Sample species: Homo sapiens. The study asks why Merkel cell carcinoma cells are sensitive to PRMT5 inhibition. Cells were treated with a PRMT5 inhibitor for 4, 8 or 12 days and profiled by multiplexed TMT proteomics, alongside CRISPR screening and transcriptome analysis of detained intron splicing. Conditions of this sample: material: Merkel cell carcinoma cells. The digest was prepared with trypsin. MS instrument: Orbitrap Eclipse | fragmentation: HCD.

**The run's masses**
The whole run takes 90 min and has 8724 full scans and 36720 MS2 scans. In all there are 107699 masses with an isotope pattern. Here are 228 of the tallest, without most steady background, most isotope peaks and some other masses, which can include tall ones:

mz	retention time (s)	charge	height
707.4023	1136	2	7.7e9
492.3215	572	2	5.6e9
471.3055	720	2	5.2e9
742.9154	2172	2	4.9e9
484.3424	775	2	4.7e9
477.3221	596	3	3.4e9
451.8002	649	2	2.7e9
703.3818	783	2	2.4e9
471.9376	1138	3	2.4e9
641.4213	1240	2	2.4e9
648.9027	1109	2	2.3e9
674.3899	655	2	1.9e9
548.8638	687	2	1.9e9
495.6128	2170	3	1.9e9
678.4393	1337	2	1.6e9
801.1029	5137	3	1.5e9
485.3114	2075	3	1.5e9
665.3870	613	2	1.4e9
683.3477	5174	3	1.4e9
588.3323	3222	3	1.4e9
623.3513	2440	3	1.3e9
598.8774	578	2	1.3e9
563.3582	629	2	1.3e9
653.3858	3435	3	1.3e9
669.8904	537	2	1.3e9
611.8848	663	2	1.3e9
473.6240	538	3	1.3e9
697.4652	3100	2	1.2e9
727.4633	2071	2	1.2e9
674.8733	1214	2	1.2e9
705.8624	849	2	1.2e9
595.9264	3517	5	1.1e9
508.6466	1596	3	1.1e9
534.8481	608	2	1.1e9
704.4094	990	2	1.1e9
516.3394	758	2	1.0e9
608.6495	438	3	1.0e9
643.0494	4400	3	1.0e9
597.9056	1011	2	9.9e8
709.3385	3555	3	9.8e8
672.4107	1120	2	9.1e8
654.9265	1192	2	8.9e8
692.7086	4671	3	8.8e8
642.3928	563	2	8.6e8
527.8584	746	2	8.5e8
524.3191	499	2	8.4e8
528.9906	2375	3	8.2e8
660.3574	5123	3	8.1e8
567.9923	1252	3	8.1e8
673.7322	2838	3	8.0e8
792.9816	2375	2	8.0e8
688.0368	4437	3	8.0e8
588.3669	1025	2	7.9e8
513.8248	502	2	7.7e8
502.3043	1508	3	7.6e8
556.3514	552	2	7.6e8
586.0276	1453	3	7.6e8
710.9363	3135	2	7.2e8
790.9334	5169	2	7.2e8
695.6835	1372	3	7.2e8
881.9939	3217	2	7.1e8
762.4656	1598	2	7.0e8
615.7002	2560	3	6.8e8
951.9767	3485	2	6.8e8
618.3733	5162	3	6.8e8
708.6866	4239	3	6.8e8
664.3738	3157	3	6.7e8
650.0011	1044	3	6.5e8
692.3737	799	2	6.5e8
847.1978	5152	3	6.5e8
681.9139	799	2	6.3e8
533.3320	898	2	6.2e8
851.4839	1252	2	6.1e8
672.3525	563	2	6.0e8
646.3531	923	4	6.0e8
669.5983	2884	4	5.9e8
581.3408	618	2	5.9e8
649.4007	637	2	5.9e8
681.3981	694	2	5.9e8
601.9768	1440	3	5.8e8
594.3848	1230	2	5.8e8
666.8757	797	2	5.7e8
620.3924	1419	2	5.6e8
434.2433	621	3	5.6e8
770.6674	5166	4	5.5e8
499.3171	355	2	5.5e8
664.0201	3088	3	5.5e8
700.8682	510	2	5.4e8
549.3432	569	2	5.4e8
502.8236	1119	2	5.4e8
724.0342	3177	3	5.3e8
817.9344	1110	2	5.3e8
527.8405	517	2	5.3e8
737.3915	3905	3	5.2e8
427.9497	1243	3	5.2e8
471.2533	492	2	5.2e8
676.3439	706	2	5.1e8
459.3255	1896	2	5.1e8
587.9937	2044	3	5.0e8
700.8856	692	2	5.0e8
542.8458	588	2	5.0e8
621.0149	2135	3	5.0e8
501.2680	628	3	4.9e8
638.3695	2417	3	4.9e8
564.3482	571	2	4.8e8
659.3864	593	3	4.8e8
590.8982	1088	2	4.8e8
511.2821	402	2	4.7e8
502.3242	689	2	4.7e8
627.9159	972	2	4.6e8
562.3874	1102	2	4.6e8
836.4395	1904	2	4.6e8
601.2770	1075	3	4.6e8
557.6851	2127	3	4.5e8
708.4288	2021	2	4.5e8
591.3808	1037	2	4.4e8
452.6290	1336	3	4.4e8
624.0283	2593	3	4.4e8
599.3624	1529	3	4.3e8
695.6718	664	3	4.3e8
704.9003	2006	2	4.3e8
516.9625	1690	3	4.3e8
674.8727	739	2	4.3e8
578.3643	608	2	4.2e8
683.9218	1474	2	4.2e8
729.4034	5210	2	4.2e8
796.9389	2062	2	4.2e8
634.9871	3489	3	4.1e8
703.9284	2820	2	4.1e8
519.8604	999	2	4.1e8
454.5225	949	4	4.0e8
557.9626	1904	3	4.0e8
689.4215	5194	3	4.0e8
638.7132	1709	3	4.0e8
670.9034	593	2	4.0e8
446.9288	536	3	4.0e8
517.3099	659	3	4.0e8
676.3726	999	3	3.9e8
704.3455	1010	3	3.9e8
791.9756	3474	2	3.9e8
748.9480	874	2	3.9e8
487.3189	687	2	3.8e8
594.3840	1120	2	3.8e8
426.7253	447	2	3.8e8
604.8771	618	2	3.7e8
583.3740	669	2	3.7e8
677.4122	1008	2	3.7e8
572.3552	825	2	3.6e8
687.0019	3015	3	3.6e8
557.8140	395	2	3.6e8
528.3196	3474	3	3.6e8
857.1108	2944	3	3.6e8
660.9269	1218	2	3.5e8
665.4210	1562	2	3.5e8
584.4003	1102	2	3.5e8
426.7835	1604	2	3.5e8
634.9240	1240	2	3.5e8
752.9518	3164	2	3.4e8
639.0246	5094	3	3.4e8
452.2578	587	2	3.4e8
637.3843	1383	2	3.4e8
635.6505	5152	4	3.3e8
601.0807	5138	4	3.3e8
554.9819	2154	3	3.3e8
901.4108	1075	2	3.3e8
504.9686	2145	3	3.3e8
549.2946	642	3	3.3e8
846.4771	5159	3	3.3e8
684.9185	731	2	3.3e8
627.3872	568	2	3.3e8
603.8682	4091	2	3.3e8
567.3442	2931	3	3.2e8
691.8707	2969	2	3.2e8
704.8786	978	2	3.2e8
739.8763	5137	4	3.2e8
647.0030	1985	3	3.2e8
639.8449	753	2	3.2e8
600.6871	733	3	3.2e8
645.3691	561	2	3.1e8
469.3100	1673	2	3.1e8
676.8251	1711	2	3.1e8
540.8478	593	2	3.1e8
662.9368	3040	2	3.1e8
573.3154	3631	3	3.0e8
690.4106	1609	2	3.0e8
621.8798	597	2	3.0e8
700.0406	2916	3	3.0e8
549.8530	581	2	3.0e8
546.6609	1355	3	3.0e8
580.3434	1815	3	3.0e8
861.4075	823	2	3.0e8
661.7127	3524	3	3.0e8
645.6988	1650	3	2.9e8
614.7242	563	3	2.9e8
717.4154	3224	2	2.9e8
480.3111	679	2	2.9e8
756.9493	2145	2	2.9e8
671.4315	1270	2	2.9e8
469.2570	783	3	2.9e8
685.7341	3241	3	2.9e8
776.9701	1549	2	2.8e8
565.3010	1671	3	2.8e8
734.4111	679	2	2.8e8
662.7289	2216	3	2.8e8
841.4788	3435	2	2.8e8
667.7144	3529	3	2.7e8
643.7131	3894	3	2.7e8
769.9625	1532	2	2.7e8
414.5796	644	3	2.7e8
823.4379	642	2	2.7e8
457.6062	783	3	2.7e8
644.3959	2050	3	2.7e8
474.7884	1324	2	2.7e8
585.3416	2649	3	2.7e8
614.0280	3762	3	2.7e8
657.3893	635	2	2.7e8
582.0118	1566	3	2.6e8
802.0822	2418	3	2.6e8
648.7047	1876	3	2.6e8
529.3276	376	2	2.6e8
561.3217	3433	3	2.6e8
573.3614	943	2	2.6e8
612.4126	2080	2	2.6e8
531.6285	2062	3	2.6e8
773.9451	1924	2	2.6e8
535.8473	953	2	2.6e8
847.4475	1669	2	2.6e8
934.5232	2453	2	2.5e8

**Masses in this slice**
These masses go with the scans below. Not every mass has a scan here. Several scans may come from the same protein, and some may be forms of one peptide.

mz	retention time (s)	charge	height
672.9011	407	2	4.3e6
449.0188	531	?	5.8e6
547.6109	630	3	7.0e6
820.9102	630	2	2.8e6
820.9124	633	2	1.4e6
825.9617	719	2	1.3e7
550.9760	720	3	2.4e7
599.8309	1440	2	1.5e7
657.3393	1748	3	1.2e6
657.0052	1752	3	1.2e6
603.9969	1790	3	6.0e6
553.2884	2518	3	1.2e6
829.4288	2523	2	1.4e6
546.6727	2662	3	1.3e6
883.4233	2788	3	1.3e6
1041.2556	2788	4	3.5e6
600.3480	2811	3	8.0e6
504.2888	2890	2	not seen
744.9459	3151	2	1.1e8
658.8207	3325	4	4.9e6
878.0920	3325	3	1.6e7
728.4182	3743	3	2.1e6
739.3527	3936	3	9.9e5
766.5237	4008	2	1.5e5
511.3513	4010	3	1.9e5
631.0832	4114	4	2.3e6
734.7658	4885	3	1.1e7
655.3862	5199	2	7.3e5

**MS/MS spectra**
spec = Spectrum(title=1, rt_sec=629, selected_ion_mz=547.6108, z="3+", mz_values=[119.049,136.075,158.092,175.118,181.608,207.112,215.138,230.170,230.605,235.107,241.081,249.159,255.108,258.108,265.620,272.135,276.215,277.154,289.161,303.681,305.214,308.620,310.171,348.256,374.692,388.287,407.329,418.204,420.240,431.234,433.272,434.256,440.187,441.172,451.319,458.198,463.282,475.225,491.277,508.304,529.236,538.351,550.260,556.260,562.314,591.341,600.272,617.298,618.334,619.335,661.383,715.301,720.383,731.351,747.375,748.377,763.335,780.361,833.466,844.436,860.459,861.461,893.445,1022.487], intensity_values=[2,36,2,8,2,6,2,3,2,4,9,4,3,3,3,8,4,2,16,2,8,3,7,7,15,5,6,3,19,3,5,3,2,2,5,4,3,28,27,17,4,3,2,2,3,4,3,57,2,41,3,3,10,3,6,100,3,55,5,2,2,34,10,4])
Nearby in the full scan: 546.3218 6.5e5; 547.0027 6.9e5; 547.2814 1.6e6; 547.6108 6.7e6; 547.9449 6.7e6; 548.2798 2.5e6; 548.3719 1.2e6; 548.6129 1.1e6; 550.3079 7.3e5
Fragment assignments:
136.08 Imm-Y
158.09 y1-NH3
175.12 y1
207.11 int YA-CO
235.11 int YA
249.16 int LY-CO
258.11 int QE
272.14 y2-NH3
277.15 int LY
289.16 y2
305.21 tag ion
418.20 y3
420.24 b1
458.20 y4-NH3
463.28 a2
475.23 y4
491.28 b2
529.24 y5-NH3
591.34 a3
600.27 y6-NH3
617.30 y6
619.34 b3
720.38 a4
731.35 b4-NH3
748.38 b4
763.34 y7-NH3
780.36 y7
833.47 a5
844.44 b5-NH3
861.46 b5
893.45 y8
1022.49 y9
Rank 1: [+304.2071]-DAQELYAAGENR, probability 0.99
Protein: Annexin A11 (ANXA11, P50995)

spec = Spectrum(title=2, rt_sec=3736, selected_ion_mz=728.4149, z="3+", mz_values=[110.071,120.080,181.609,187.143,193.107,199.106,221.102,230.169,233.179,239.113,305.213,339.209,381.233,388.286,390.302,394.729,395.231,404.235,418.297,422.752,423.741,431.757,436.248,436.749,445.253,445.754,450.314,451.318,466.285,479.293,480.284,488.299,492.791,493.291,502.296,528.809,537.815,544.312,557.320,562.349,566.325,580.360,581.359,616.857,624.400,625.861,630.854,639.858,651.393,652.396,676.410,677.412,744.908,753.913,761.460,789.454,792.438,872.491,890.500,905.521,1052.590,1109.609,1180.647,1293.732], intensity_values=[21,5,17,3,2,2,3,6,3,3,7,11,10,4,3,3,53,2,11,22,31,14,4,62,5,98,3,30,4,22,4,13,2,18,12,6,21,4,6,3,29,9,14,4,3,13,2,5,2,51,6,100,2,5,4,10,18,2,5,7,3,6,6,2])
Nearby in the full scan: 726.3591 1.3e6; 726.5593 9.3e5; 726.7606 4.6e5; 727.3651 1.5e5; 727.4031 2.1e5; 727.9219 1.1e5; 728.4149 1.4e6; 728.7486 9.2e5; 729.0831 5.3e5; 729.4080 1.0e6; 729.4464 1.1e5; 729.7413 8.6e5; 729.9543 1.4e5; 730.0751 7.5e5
Fragment assignments:
110.07 Imm-H
120.08 Imm-F
221.10 int HT-H2O
239.11 int HT
305.21 tag ion
339.21 y3++
390.30 a1
395.23 b4++
418.30 b1
436.75 b5-H2O++
445.75 b5++
451.32 y1
493.29 b6-H2O++
502.30 b6++
528.81 b7-H2O++
537.82 b7++
557.32 b8-H2O++
562.35 y2-H2O
566.33 b8++
580.36 y2
581.36 b2
624.40 a3
630.85 b9-H2O++
639.86 b9++
652.40 b3
677.41 y3
744.91 b11-H2O++
753.91 b11++
761.46 a4
789.45 b4
792.44 y4
872.49 b5-H2O
890.50 b5
905.52 y5
1052.59 y6
1109.61 y7
1180.65 y8
1293.73 y9
Rank 1: [+304.2071]-LYAHTIAGFLDPEK[+304.2071], probability 0.99
Protein: RNA polymerase II subunit A C-terminal domain phosphatase (CTDP1, Q9Y5B0)

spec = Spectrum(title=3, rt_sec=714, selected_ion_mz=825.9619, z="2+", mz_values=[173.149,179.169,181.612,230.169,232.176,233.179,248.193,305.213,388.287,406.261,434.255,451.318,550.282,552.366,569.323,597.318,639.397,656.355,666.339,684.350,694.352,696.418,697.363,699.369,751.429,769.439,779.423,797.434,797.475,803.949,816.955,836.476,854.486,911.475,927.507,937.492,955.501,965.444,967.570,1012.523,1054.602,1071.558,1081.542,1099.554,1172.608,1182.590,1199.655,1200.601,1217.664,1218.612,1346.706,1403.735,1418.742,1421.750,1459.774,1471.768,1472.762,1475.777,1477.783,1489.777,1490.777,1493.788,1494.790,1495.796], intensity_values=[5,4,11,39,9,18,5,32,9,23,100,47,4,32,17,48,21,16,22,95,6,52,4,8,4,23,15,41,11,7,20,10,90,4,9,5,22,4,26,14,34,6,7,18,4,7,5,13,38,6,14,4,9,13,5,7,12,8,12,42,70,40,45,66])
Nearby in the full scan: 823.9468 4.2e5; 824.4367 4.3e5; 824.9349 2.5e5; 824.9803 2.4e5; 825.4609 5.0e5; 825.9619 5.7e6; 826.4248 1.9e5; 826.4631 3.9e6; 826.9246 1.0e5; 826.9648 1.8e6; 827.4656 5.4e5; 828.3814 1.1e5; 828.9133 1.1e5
Fragment assignments:
305.21 tag ion
406.26 a1
434.26 b1
451.32 y1
552.37 y2
569.32 a2
597.32 b2
639.40 y3
656.36 a3
666.34 b3-H2O
684.35 b3
696.42 y4
769.44 a4
779.42 b4-H2O
797.43 b4
816.96 p-H2O++
836.48 y6-H2O
854.49 y6
927.51 a6
937.49 b6-H2O
955.50 b6
967.57 y7
1012.52 b7
1054.60 y8
1071.56 a8
1081.54 b8-H2O
1099.55 b8
1172.61 a9
1182.59 b9-H2O
1199.66 y9-H2O
1200.60 b9
1217.66 y9
Rank 1: [+304.2071]-EYSIGTGSTK[+304.2071], probability 0.99
Protein: Interferon-induced, double-stranded RNA-activated protein kinase (EIF2AK2, P19525)

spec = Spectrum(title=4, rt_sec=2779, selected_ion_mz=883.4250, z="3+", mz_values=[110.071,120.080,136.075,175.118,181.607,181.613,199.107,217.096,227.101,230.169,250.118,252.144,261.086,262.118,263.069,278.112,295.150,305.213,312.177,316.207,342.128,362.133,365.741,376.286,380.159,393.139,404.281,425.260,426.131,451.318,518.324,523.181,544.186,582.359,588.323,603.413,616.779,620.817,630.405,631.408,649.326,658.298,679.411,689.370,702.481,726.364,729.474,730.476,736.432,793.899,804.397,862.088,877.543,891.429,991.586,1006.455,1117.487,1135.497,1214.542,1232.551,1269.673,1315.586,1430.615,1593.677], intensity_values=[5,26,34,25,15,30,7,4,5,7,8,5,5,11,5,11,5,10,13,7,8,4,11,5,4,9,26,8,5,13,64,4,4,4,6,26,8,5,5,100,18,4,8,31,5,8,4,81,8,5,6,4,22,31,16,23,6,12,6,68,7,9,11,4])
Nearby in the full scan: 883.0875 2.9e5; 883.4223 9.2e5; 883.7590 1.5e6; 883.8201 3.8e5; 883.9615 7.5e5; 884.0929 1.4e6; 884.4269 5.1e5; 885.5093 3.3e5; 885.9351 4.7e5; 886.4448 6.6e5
Fragment assignments:
110.07 Imm-H
120.08 Imm-F
136.08 Imm-Y
175.12 y1
199.11 int PE-CO
227.10 int PE
250.12 int NY-CO
262.12 int FN
263.07 int DM[+15.9949]
278.11 int NY
295.15 y2-NH3
305.21 tag ion
312.18 y2
342.13 int PED
376.29 a1
393.14 int NYD
404.28 b1
425.26 y3
426.13 int YDM[+15.9949]
518.32 b2
523.18 int YDM[+15.9949]P
544.19 int PEDSD
588.32 y4
603.41 a3
616.78 y10++
631.41 b3
689.37 y5
702.48 a4
730.48 b4
804.40 y6
862.09 p-CH4SO+++
877.54 b5
891.43 y7
991.59 b6
1006.46 y8
1117.49 y9-H2O
1135.50 y9
1214.54 y10-H2O
1232.55 y10
1269.67 b8
1315.59 y11-CH4SO
1430.62 y12-CH4SO
1593.68 y13-CH4SO
Rank 1: [+304.2071]-VNIVFNYDM[+15.9949]PEDSDTYLHR, probability 0.99
Protein: ATP-dependent RNA helicase DDX39A (DDX39A, O00148)

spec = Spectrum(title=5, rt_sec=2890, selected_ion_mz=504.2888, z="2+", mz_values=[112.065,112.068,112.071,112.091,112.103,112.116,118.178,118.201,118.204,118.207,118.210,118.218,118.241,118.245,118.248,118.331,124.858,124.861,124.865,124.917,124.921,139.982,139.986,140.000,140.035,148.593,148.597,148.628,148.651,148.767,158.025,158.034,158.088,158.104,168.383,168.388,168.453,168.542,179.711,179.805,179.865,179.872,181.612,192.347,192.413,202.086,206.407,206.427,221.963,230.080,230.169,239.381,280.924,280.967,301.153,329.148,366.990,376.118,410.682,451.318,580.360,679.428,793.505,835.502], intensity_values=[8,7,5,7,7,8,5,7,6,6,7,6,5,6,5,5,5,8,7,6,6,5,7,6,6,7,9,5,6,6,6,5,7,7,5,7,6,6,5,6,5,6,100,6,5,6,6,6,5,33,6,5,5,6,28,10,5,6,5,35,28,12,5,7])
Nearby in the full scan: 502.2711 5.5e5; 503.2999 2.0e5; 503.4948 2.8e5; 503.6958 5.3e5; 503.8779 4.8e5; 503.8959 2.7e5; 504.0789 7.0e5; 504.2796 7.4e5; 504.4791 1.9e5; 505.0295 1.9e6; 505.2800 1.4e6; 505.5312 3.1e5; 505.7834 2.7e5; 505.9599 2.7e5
Fragment assignments:
329.15 b4
451.32 y1
580.36 y2
679.43 y3
Rank 1: [+42.0106]-AASGVEK[+304.2071], probability 0.25
Protein: Kelch-like protein 7 (KLHL7, Q8IXQ5), if the peptide is right

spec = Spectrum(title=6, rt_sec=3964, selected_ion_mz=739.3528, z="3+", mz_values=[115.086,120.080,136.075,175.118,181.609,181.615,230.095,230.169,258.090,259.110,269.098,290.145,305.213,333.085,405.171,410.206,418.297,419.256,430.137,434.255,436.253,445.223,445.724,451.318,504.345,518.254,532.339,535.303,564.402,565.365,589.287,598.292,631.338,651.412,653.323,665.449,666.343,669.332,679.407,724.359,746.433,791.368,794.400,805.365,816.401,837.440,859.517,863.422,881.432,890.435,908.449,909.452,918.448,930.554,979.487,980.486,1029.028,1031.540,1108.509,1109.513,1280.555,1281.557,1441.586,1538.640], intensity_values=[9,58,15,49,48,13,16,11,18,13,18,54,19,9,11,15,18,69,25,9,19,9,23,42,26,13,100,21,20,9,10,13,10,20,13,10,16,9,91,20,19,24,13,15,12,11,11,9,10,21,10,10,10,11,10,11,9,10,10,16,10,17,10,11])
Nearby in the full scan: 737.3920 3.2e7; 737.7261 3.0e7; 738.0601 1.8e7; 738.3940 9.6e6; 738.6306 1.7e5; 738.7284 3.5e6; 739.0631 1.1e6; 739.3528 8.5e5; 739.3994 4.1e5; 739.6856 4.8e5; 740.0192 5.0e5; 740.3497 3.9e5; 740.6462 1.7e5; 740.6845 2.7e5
Fragment assignments:
120.08 Imm-F
175.12 y1
230.10 int PC[+57.0215]-CO
258.09 int PC[+57.0215]
290.15 y2
305.21 tag ion
333.09 int C[+57.0215]GD
405.17 y3
419.26 b1
430.14 int PC[+57.0215]GD
445.72 y7++
504.35 a2
518.25 y4
532.34 b2
631.34 y5
651.41 a3
679.41 b3
791.37 y6
890.44 y7
1108.51 y9
1280.56 y11
Rank 1: [+304.2071]-NLFPC[+57.0215]GDSMVC[+57.0215]IIDDR, probability 0.99
Protein: RNA polymerase II subunit A C-terminal domain phosphatase (CTDP1, Q9Y5B0)

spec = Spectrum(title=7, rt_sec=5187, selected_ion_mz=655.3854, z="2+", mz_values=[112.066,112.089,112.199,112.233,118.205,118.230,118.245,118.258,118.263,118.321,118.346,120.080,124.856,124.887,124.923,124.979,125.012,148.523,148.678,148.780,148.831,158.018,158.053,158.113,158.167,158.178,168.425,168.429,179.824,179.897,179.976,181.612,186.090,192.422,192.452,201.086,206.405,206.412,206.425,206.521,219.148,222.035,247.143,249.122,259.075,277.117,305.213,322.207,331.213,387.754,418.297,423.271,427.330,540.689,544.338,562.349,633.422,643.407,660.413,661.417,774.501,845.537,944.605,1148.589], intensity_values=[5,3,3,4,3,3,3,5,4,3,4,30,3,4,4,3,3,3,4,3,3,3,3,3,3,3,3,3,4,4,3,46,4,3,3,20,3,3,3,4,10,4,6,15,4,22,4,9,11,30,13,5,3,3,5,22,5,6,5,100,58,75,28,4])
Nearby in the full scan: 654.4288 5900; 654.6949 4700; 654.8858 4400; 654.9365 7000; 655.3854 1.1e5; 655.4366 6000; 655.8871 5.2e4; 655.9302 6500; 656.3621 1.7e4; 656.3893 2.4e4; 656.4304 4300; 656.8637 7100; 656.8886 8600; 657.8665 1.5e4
Fragment assignments:
120.08 Imm-F
201.09 y2-H2O
219.15 int VF-CO
247.14 int VF
249.12 int FE-CO
277.12 int FE
305.21 tag ion
418.30 b1
544.34 b3-H2O
562.35 b3
633.42 a4
643.41 b4-H2O
661.42 b4
774.50 b5
845.54 b6
944.61 b7
Rank 1: [+304.2071]-IGSVLAVFEA, probability 0.99
Protein: RNA polymerase II subunit A C-terminal domain phosphatase (CTDP1, Q9Y5B0)

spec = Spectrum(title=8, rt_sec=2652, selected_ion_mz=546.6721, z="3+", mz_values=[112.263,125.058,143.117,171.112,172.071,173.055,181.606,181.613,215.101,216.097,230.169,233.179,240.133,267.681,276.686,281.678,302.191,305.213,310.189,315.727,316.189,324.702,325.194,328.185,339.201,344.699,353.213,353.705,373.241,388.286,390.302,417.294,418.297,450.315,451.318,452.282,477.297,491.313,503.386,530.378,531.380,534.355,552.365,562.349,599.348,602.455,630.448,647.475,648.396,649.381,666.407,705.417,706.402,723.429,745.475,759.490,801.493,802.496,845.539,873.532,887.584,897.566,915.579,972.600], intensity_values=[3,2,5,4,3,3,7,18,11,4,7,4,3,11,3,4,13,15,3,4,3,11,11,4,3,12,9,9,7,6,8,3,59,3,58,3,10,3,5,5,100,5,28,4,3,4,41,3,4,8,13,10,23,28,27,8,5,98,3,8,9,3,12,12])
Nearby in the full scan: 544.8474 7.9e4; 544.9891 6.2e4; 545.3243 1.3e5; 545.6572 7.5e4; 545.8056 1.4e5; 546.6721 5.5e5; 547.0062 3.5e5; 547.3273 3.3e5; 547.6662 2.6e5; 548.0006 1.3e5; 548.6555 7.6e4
Fragment assignments:
143.12 int GL-CO
171.11 int GL
172.07 int GN
173.06 int DG
215.10 int VD
216.10 int NT
267.68 y2-H2O++
276.69 y2++
305.21 tag ion
324.70 y3-H2O++
325.19 y3-NH3++
328.19 int LVD
353.21 y4-H2O++
353.71 y4-NH3++
390.30 a1
418.30 b1
451.32 y1
503.39 a2
531.38 b2
534.36 y2-H2O
552.37 y2
602.46 a3
630.45 b3
648.40 y3-H2O
649.38 y3-NH3
666.41 y3
705.42 y4-H2O
706.40 y4-NH3
723.43 y4
745.48 b4
802.50 b5
887.58 a6
897.57 b6-H2O
915.58 b6
972.60 b7
Rank 1: [+304.2071]-LLVDGLGNTK[+304.2071], probability 0.99
Protein: Ankyrin repeat domain-containing protein 50 (ANKRD50, Q9ULJ7)

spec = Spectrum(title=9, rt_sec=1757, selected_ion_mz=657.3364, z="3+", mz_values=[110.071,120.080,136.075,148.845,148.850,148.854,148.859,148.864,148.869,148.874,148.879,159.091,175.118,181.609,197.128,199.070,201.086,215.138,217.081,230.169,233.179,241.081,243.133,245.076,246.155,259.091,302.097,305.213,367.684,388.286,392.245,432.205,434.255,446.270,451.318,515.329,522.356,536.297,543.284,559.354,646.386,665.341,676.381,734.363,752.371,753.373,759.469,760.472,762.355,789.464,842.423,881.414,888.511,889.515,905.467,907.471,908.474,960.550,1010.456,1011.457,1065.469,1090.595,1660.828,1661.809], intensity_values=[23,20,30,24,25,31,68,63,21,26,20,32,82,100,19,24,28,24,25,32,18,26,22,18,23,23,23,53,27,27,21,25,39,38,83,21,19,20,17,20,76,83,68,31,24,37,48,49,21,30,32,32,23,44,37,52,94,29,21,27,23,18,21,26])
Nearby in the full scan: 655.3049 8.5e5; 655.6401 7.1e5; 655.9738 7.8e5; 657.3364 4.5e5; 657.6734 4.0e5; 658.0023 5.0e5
Fragment assignments:
175.12 y1
246.16 y2
305.21 tag ion
392.25 b1
446.27 y4
536.30 b3
559.35 y5
646.39 y6
665.34 b4
734.36 b5-H2O
752.37 b5
753.37 b5 isotope
759.47 y7
760.47 y7 isotope
881.41 b6
888.51 y8
889.52 y8 isotope
1010.46 b7
1011.46 b7 isotope
Rank 1: [+304.2071]-SGSESEEAELSLSLAR as its M+1 isotope, probability 0.99
Protein: LysM and putative peptidoglycan-binding domain-containing protein 2 (LYSMD2, Q8IV50)

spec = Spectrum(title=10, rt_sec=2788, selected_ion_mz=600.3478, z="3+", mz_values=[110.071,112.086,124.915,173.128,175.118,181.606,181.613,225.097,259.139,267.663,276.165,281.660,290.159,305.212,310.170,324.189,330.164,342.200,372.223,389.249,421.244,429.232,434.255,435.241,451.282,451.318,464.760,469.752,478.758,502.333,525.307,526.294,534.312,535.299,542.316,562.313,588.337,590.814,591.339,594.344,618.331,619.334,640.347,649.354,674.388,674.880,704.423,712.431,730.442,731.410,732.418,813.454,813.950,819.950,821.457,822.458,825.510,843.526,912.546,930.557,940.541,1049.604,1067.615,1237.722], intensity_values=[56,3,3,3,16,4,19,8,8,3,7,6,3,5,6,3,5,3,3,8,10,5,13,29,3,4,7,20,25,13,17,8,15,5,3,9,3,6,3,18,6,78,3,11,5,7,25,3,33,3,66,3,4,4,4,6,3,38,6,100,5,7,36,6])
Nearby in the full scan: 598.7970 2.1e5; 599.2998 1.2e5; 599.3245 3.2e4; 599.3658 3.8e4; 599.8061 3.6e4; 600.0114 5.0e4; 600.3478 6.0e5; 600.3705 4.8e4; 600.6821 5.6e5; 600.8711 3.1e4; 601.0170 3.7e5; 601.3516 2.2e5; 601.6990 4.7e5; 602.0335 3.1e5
Fragment assignments:
110.07 Imm-H
112.09 Imm-R-NH3
175.12 y1
225.10 int HS
259.14 y2-NH3
276.17 y2
305.21 tag ion
324.19 int LEV-H2O
330.16 int SLE
342.20 int LEV
372.22 y3-NH3
389.25 y3
429.23 int SLEV
434.26 b1
435.24 b5++
469.75 b6-H2O++
478.76 b6++
502.33 y4
525.31 y9-H2O++
526.29 b7-H2O++
534.31 y9++
535.30 b7++
562.31 b2
590.81 b8-H2O++
591.34 a3
594.34 p-H2O+++
619.33 b3
640.35 b9-H2O++
649.35 b9++
674.39 y12-H2O++
674.88 y12-NH3++
704.42 a4
712.43 y6-H2O
730.44 y6
732.42 b4
825.51 y7-H2O
843.53 y7
912.55 y8-H2O
930.56 y8
1049.60 y9-H2O
1067.62 y9
1237.72 y11
Rank 1: [+304.2071]-EQGIHSLEVLITR, probability 0.99
Protein: Isoform 2 of Mitochondrial disaggregase (CLPB, Q9H078-2) (or a close relative)

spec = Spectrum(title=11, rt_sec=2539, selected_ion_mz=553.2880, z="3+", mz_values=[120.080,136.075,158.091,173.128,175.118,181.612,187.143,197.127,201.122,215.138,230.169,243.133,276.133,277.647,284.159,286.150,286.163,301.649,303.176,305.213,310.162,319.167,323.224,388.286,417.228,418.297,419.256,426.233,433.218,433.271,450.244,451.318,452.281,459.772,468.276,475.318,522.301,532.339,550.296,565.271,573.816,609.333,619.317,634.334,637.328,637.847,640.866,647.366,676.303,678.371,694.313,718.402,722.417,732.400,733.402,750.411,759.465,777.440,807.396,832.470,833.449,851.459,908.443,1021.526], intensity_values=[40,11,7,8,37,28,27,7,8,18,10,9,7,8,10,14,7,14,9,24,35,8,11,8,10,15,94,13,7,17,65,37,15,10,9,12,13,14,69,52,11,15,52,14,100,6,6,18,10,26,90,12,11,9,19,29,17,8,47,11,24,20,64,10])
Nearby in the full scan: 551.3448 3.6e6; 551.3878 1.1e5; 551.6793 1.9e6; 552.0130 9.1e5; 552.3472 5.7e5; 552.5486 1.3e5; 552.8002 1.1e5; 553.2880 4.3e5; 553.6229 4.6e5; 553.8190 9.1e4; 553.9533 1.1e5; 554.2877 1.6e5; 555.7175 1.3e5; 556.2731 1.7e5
Fragment assignments:
120.08 Imm-F
158.09 y1-NH3
173.13 int SL-CO
175.12 y1
187.14 int LT-CO
197.13 int LT-H2O
201.12 int SL
215.14 int LT
243.13 int LE
276.13 int FQ
286.15 y2-NH3
303.18 y2
305.21 tag ion
419.26 b1
433.22 y3-NH3
450.24 y3
522.30 a2
550.30 b2
565.27 y4
609.33 a3
619.32 b3-H2O
637.33 b3
676.30 y5-H2O
694.31 y5
722.42 a4
732.40 b4-H2O
750.41 b4
807.40 y6
833.45 b5-H2O
851.46 b5
908.44 y7
1021.53 y8
Rank 1: [+304.2071]-NMSLTLEDFQR, probability 0.99
Protein: Ankyrin repeat domain-containing protein 50 (ANKRD50, Q9ULJ7)

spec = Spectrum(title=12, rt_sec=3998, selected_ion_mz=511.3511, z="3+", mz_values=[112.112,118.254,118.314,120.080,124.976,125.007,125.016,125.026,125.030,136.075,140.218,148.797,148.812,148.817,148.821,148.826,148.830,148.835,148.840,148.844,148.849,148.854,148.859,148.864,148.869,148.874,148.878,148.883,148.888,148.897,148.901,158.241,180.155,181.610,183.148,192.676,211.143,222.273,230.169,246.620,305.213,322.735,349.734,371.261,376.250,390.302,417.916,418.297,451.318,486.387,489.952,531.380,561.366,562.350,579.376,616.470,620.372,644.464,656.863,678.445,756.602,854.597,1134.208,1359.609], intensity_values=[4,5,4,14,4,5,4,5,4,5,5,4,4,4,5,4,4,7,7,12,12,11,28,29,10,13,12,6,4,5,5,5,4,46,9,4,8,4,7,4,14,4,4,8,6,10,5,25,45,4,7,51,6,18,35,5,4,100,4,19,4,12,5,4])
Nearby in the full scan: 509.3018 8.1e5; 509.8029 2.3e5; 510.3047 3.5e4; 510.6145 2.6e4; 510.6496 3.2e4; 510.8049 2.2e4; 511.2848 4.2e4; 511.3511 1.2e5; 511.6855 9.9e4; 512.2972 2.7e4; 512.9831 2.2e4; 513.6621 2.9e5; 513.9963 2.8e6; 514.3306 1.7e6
Fragment assignments:
183.15 int LP-CO
211.14 int LP
305.21 tag ion
390.30 a1
418.30 b1
451.32 y1
531.38 b2
561.37 y2-H2O
562.35 y2-NH3
579.38 y2
616.47 a3
644.46 b3
678.45 y3
854.60 b5
Rank 1: [+304.2071]-ILLPIVQK[+304.2071], probability 0.99
Protein: DNA annealing helicase and endonuclease ZRANB3 (ZRANB3, Q5FWF4)

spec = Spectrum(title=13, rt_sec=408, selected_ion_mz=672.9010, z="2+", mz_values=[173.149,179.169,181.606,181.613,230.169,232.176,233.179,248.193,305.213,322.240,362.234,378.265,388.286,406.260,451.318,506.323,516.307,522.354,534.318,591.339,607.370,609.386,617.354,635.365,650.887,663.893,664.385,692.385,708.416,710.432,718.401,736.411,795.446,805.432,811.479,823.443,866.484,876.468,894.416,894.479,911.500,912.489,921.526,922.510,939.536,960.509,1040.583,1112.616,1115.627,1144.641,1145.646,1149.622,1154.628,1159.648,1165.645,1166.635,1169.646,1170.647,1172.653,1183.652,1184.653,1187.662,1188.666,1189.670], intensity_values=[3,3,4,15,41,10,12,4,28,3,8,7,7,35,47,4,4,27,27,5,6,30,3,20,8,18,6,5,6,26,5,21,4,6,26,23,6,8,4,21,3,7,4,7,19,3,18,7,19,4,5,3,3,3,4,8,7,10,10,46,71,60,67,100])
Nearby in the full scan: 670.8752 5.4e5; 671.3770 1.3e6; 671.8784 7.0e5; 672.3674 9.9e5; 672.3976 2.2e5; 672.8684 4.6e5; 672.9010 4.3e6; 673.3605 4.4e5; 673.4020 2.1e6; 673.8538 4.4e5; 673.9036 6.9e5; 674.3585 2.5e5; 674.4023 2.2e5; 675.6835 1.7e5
Fragment assignments:
305.21 tag ion
378.27 a1
406.26 b1
451.32 y1
506.32 a2
516.31 b2-H2O
522.35 y2
534.32 b2
607.37 a3
609.39 y3
617.35 b3-H2O
635.37 b3
663.89 p-H2O++
664.39 p-NH3++
708.42 a4
710.43 y4
718.40 b4-H2O
736.41 b4
795.45 a5
805.43 b5-H2O
811.48 y5
823.44 b5
866.48 a6
876.47 b6-H2O
894.48 b6
921.53 y6-H2O
922.51 y6-NH3
939.54 y6
Rank 1: [+304.2071]-TQTTSAK[+304.2071], probability 0.99
Protein: Exosome complex component RRP45 (EXOSC9, Q06265)

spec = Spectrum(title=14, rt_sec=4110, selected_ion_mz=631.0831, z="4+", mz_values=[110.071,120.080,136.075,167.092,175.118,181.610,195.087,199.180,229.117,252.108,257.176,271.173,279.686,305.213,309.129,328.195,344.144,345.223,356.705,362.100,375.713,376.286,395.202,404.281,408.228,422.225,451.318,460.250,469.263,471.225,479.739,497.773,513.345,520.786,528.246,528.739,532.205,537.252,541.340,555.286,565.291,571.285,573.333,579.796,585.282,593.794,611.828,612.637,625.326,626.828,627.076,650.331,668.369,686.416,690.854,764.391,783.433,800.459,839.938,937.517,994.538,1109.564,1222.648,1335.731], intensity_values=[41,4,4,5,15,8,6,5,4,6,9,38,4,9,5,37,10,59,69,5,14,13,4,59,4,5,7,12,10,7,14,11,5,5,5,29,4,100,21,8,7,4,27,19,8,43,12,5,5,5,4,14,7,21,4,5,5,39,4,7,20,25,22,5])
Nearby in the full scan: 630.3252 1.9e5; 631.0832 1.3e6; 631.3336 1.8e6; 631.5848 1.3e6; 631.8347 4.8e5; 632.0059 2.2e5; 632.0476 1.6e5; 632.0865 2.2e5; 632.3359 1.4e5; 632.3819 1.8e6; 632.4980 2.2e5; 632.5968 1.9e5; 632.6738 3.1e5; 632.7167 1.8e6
Fragment assignments:
110.07 Imm-H
167.09 int GH-CO
175.12 y1
195.09 int GH
229.12 int DL
252.11 int HN
271.17 b2++
305.21 tag ion
309.13 int HNG
328.20 b3++
344.14 int DDL
345.22 y3
356.71 b4++
362.10 int MDD
376.29 a1
404.28 b1
422.23 b5++
460.25 y4
469.26 y8++
471.23 b6-NH3++
479.74 b6++
497.77 y9++
513.35 a2
528.25 b7-H2O++
528.74 b7-NH3++
537.25 b7++
541.34 b2
555.29 y10++
573.33 y5
585.28 b8-NH3++
593.79 b8++
611.83 y11++
612.64 b14+++
626.83 p-NH3++++
627.08 p-NH3++++ isotope
650.33 b9++
668.37 y12++
686.42 y6
764.39 b11++
783.43 y7-NH3
800.46 y7
839.94 y15++
937.52 y8
994.54 y9
1109.56 y10
1222.65 y11
1335.73 y12
Rank 1: [+304.2071]-VHNGMDDLILDGHNILDGLR, probability 0.99
Protein: Golgi SNAP receptor complex member 2 (GOSR2, O14653)

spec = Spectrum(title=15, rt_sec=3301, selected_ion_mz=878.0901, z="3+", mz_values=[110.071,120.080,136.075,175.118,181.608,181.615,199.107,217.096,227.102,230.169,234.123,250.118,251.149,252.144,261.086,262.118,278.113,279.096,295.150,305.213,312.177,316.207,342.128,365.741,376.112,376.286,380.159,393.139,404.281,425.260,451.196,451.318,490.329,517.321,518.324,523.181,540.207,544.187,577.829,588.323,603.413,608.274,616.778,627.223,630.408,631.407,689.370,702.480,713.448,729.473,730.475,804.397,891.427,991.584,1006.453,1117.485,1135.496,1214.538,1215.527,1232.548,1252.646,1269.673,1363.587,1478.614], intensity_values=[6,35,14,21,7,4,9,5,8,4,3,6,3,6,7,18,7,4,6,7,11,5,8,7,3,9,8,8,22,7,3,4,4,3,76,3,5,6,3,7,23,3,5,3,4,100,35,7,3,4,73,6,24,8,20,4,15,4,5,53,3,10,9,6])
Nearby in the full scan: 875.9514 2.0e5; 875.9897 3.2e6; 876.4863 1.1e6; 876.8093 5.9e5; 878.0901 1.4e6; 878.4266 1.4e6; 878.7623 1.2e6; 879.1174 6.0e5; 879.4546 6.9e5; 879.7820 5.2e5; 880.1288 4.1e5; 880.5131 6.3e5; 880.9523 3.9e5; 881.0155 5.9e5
Against scan 4, this peptide measures about 16.00 Da lighter. Shared peaks include scan 4's y4, y5, y6, y7, y8, y9, y10 and y10++.
Fragment assignments:
110.07 Imm-H
120.08 Imm-F
136.08 Imm-Y
175.12 y1
199.11 int PE-CO
227.10 int PE
234.12 int FN-CO
250.12 int NY-CO
251.15 int LH
262.12 int FN
278.11 int NY
279.10 int YD
295.15 y2-NH3
305.21 tag ion
312.18 y2
342.13 int PED
376.29 a1
393.14 int NYD
404.28 b1
425.26 y3
490.33 a2
518.32 b2
540.21 int FNYD
544.19 int PEDSD
588.32 y4
603.41 a3
616.78 y10++
631.41 b3
689.37 y5
702.48 a4
713.45 b4-NH3
730.48 b4
804.40 y6
891.43 y7
991.58 b6
1006.45 y8
1117.49 y9-H2O
1135.50 y9
1214.54 y10-H2O
1215.53 y10-NH3
1232.55 y10
1252.65 b8-NH3
1269.67 b8
1363.59 y11
1478.61 y12
Rank 1: [+304.2071]-VNIVFNYDMPEDSDTYLHR, probability 0.99
Protein: ATP-dependent RNA helicase DDX39A (DDX39A, O00148)

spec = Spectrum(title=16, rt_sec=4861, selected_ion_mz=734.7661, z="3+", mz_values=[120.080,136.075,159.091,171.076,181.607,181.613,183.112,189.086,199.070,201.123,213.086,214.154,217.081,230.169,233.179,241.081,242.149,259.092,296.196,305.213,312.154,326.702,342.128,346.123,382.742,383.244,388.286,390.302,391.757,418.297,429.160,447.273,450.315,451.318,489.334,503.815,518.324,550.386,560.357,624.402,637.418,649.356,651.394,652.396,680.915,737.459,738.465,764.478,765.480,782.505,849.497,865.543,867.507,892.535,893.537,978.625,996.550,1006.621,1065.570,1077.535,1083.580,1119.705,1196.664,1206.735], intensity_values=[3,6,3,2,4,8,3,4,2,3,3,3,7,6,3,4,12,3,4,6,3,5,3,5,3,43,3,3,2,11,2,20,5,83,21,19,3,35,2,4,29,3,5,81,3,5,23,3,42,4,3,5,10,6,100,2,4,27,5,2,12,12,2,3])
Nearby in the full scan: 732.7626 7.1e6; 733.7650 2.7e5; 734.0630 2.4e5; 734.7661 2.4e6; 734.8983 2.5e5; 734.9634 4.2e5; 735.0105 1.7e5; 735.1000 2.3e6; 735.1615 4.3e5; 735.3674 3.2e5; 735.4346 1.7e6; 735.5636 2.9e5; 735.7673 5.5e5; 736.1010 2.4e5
Fragment assignments:
136.08 Imm-Y
171.08 int TS-H2O
183.11 int LS-H2O
189.09 int TS
199.07 int SE-H2O
201.12 int LS
214.15 int LQ-CO
217.08 int SE
241.08 int EE-H2O
242.15 int LQ
259.09 int EE
305.21 tag ion
346.12 int SEE
390.30 a1
418.30 b1
451.32 y1
489.33 b2
550.39 y2
624.40 a3
637.42 y3
652.40 b3
738.47 y4
765.48 b4
849.50 y5-H2O
865.54 a5
867.51 y5
893.54 b5
978.63 a6
996.55 y6
1006.62 b6
1065.57 y7-H2O
1083.58 y7
1119.71 b7
1196.66 y8
1206.74 b8
Rank 1: [+304.2071]-LAYLQILSEETSVK[+304.2071], probability 0.99
Protein: Interferon-induced, double-stranded RNA-activated protein kinase (EIF2AK2, P19525)

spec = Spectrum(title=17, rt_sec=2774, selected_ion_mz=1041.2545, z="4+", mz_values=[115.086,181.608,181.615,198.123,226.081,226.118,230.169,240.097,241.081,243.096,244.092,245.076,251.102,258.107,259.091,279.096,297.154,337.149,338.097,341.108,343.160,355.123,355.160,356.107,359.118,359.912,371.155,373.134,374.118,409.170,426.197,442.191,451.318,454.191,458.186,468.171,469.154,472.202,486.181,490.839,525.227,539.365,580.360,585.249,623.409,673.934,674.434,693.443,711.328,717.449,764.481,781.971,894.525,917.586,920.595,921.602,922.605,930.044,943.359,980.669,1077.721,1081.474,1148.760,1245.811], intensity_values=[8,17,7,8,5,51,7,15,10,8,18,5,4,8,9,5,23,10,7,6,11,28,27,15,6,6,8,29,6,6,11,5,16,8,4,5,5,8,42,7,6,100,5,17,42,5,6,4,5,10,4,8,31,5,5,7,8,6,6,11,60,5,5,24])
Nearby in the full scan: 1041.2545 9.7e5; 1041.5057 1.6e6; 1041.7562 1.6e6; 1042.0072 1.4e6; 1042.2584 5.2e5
Fragment assignments:
198.12 int PQ-CO
226.12 int PQ
240.10 int EQ-H2O
241.08 int EE-H2O
243.10 b2
244.09 int QD
245.08 int DE
251.10 int DY-CO
258.11 int EQ
259.09 int EE
279.10 int DY
297.15 int PQA
337.15 int EPQ-H2O
341.11 int END-H2O
343.16 a3
355.12 int EQD-H2O
355.16 int EPQ
356.11 int DEE-H2O
359.12 int END
359.91 y4+++
371.16 b3
373.13 int EQD
374.12 int DEE
426.20 int EPQA
442.19 int PQES
451.32 y1
458.19 a4
468.17 b4-H2O
469.15 b4-NH3
472.20 int EQDV
486.18 b4
490.84 y3++
539.37 y4++
585.25 b5
623.41 y6++
673.93 y7++
674.43 y7++ isotope
717.45 y8++
781.97 y9++
894.53 y11++
930.04 y12++
943.36 b8
980.67 y3
1077.72 y4
1148.76 y5
1245.81 y6
Rank 1: [+42.0106]-AEQDVENDLLDYDEEEEPQAPQESTPAPPK[+304.2071]K[+304.2071], probability 0.99
Protein: ATP-dependent RNA helicase DDX39A (DDX39A, O00148)

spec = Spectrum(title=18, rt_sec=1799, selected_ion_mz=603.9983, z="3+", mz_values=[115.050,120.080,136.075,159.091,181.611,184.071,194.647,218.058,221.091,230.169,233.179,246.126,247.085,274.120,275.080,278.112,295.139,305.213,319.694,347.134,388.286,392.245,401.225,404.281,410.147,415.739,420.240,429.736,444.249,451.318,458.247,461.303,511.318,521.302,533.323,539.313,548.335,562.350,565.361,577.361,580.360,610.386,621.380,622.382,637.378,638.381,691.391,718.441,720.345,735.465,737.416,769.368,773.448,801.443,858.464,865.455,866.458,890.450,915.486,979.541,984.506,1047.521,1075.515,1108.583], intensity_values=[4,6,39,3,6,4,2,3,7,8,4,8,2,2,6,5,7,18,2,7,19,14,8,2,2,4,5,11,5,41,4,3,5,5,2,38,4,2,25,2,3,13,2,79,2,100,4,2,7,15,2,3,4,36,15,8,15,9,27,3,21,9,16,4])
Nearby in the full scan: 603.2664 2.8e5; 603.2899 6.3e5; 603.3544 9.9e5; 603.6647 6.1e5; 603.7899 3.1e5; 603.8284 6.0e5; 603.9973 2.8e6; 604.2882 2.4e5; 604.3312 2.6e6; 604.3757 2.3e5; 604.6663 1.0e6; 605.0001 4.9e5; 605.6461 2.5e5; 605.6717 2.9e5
Fragment assignments:
115.05 int GG
120.08 Imm-F
136.08 Imm-Y
218.06 int GC[+57.0215]
221.09 int YG
246.13 int C[+57.0215]L-CO
274.12 int C[+57.0215]L
275.08 int GGC[+57.0215]
278.11 int YGG
305.21 tag ion
392.25 b1
451.32 y1
511.32 a2
521.30 b2-H2O
539.31 b2
548.34 y2-NH3
565.36 y2
610.39 a3
622.38 y3
638.38 b3
718.44 y4-NH3
735.47 y4
773.45 a4
801.44 b4
858.46 b5
915.49 b6
1047.52 a7
1075.52 b7
Rank 1: [+304.2071]-SFVYGGC[+57.0215]LGNK[+304.2071], probability 0.99
Protein: Kunitz-type protease inhibitor 1 (SPINT1, O43278)

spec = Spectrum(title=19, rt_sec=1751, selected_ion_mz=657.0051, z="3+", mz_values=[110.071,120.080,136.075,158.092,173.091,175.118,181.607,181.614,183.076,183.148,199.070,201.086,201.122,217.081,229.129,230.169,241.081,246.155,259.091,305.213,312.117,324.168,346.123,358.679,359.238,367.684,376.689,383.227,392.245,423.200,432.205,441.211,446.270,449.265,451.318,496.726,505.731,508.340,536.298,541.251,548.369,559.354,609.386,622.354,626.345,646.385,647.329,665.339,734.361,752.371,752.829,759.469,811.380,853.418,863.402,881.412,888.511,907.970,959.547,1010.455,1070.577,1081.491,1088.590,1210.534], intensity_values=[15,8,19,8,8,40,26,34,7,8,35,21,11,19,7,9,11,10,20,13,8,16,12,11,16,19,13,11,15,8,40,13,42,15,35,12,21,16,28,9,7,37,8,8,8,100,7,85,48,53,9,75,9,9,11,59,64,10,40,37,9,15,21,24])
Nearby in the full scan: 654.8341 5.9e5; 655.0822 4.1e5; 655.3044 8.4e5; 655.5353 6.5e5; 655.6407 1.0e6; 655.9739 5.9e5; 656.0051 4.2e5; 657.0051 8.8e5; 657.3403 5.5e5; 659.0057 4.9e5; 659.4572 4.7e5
Fragment assignments:
158.09 y1-NH3
173.09 int EA-CO
175.12 y1
183.08 int EA-H2O
199.07 int SE-H2O
201.09 int EA
201.12 int LS
217.08 int SE
229.13 y2-NH3
241.08 int EE-H2O
246.16 y2
259.09 int EE
305.21 tag ion
346.12 int ESE
359.24 y3
392.25 b1
446.27 y4
449.27 b2
536.30 b3
559.35 y5
646.39 y6
647.33 b4-H2O
665.34 b4
734.36 b5-H2O
752.37 b5
759.47 y7
853.42 a6
863.40 b6-H2O
881.41 b6
888.51 y8
959.55 y9
1010.46 b7
1070.58 y10-H2O
1081.49 b8
1088.59 y10
1210.53 b9
Rank 1: [+304.2071]-SGSESEEAELSLSLAR, probability 0.99
Protein: LysM and putative peptidoglycan-binding domain-containing protein 2 (LYSMD2, Q8IV50)

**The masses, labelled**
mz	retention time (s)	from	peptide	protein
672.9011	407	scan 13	[+304.2071]-TQTTSAK[+304.2071]	EXOSC9
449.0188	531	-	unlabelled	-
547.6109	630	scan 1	[+304.2071]-DAQELYAAGENR	ANXA11
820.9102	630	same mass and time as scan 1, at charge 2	[+304.2071]-DAQELYAAGENR	ANXA11
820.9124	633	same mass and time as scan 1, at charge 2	[+304.2071]-DAQELYAAGENR	ANXA11
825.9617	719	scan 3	[+304.2071]-EYSIGTGSTK[+304.2071]	EIF2AK2
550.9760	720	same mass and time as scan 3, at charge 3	[+304.2071]-EYSIGTGSTK[+304.2071]	EIF2AK2
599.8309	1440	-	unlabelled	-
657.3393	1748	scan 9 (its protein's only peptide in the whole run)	[+304.2071]-SGSESEEAELSLSLAR as its M+1 isotope	LYSMD2 (rests on one peptide)
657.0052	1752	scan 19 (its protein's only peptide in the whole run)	[+304.2071]-SGSESEEAELSLSLAR	LYSMD2 (rests on one peptide)
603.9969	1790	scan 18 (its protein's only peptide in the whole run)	[+304.2071]-SFVYGGC[+57.0215]LGNK[+304.2071]	SPINT1 (rests on one peptide)
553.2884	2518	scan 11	[+304.2071]-NMSLTLEDFQR	ANKRD50
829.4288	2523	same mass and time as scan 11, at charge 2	[+304.2071]-NMSLTLEDFQR	ANKRD50
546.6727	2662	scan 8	[+304.2071]-LLVDGLGNTK[+304.2071]	ANKRD50
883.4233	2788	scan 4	[+304.2071]-VNIVFNYDM[+15.9949]PEDSDTYLHR	DDX39A
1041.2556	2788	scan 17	[+42.0106]-AEQDVENDLLDYDEEEEPQAPQESTPAPPK[+304.2071]K[+304.2071]	DDX39A
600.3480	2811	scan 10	[+304.2071]-EQGIHSLEVLITR	CLPB (or a close relative)
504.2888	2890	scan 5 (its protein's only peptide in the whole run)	[+42.0106]-AASGVEK[+304.2071] (only a guess)	KLHL7, if the peptide is right (rests on one peptide)
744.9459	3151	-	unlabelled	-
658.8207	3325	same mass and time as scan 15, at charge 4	[+304.2071]-VNIVFNYDMPEDSDTYLHR	DDX39A
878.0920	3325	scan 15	[+304.2071]-VNIVFNYDMPEDSDTYLHR	DDX39A
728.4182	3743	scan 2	[+304.2071]-LYAHTIAGFLDPEK[+304.2071]	CTDP1
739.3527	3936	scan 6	[+304.2071]-NLFPC[+57.0215]GDSMVC[+57.0215]IIDDR	CTDP1
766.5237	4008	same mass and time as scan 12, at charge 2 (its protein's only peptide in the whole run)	[+304.2071]-ILLPIVQK[+304.2071]	ZRANB3 (rests on one peptide)
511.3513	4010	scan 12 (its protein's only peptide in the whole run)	[+304.2071]-ILLPIVQK[+304.2071]	ZRANB3 (rests on one peptide)
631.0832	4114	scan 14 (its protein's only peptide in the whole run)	[+304.2071]-VHNGMDDLILDGHNILDGLR	GOSR2 (rests on one peptide)
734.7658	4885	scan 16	[+304.2071]-LAYLQILSEETSVK[+304.2071]	EIF2AK2
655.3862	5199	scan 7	[+304.2071]-IGSVLAVFEA	CTDP1

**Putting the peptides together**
- Scans 2, 6 and 7: 3 peptides of RNA polymerase II subunit A C-terminal domain phosphatase (CTDP1, Q9Y5B0). These scans cover residues 45-54, 251-264 and 289-304 of its 961 residues.
- Scans 3 and 16: 2 peptides of Interferon-induced, double-stranded RNA-activated protein kinase (EIF2AK2, P19525). These scans cover residues 141-150 and 160-173 of its 551 residues.
- Scans 4, 15 and 17: 2 peptides of ATP-dependent RNA helicase DDX39A (DDX39A, O00148). These scans cover residues 2-32 and 355-373 of its 427 residues.
- Scans 8 and 11: 2 peptides of Ankyrin repeat domain-containing protein 50 (ANKRD50, Q9ULJ7). These scans cover residues 377-387 and 395-404 of its 1429 residues.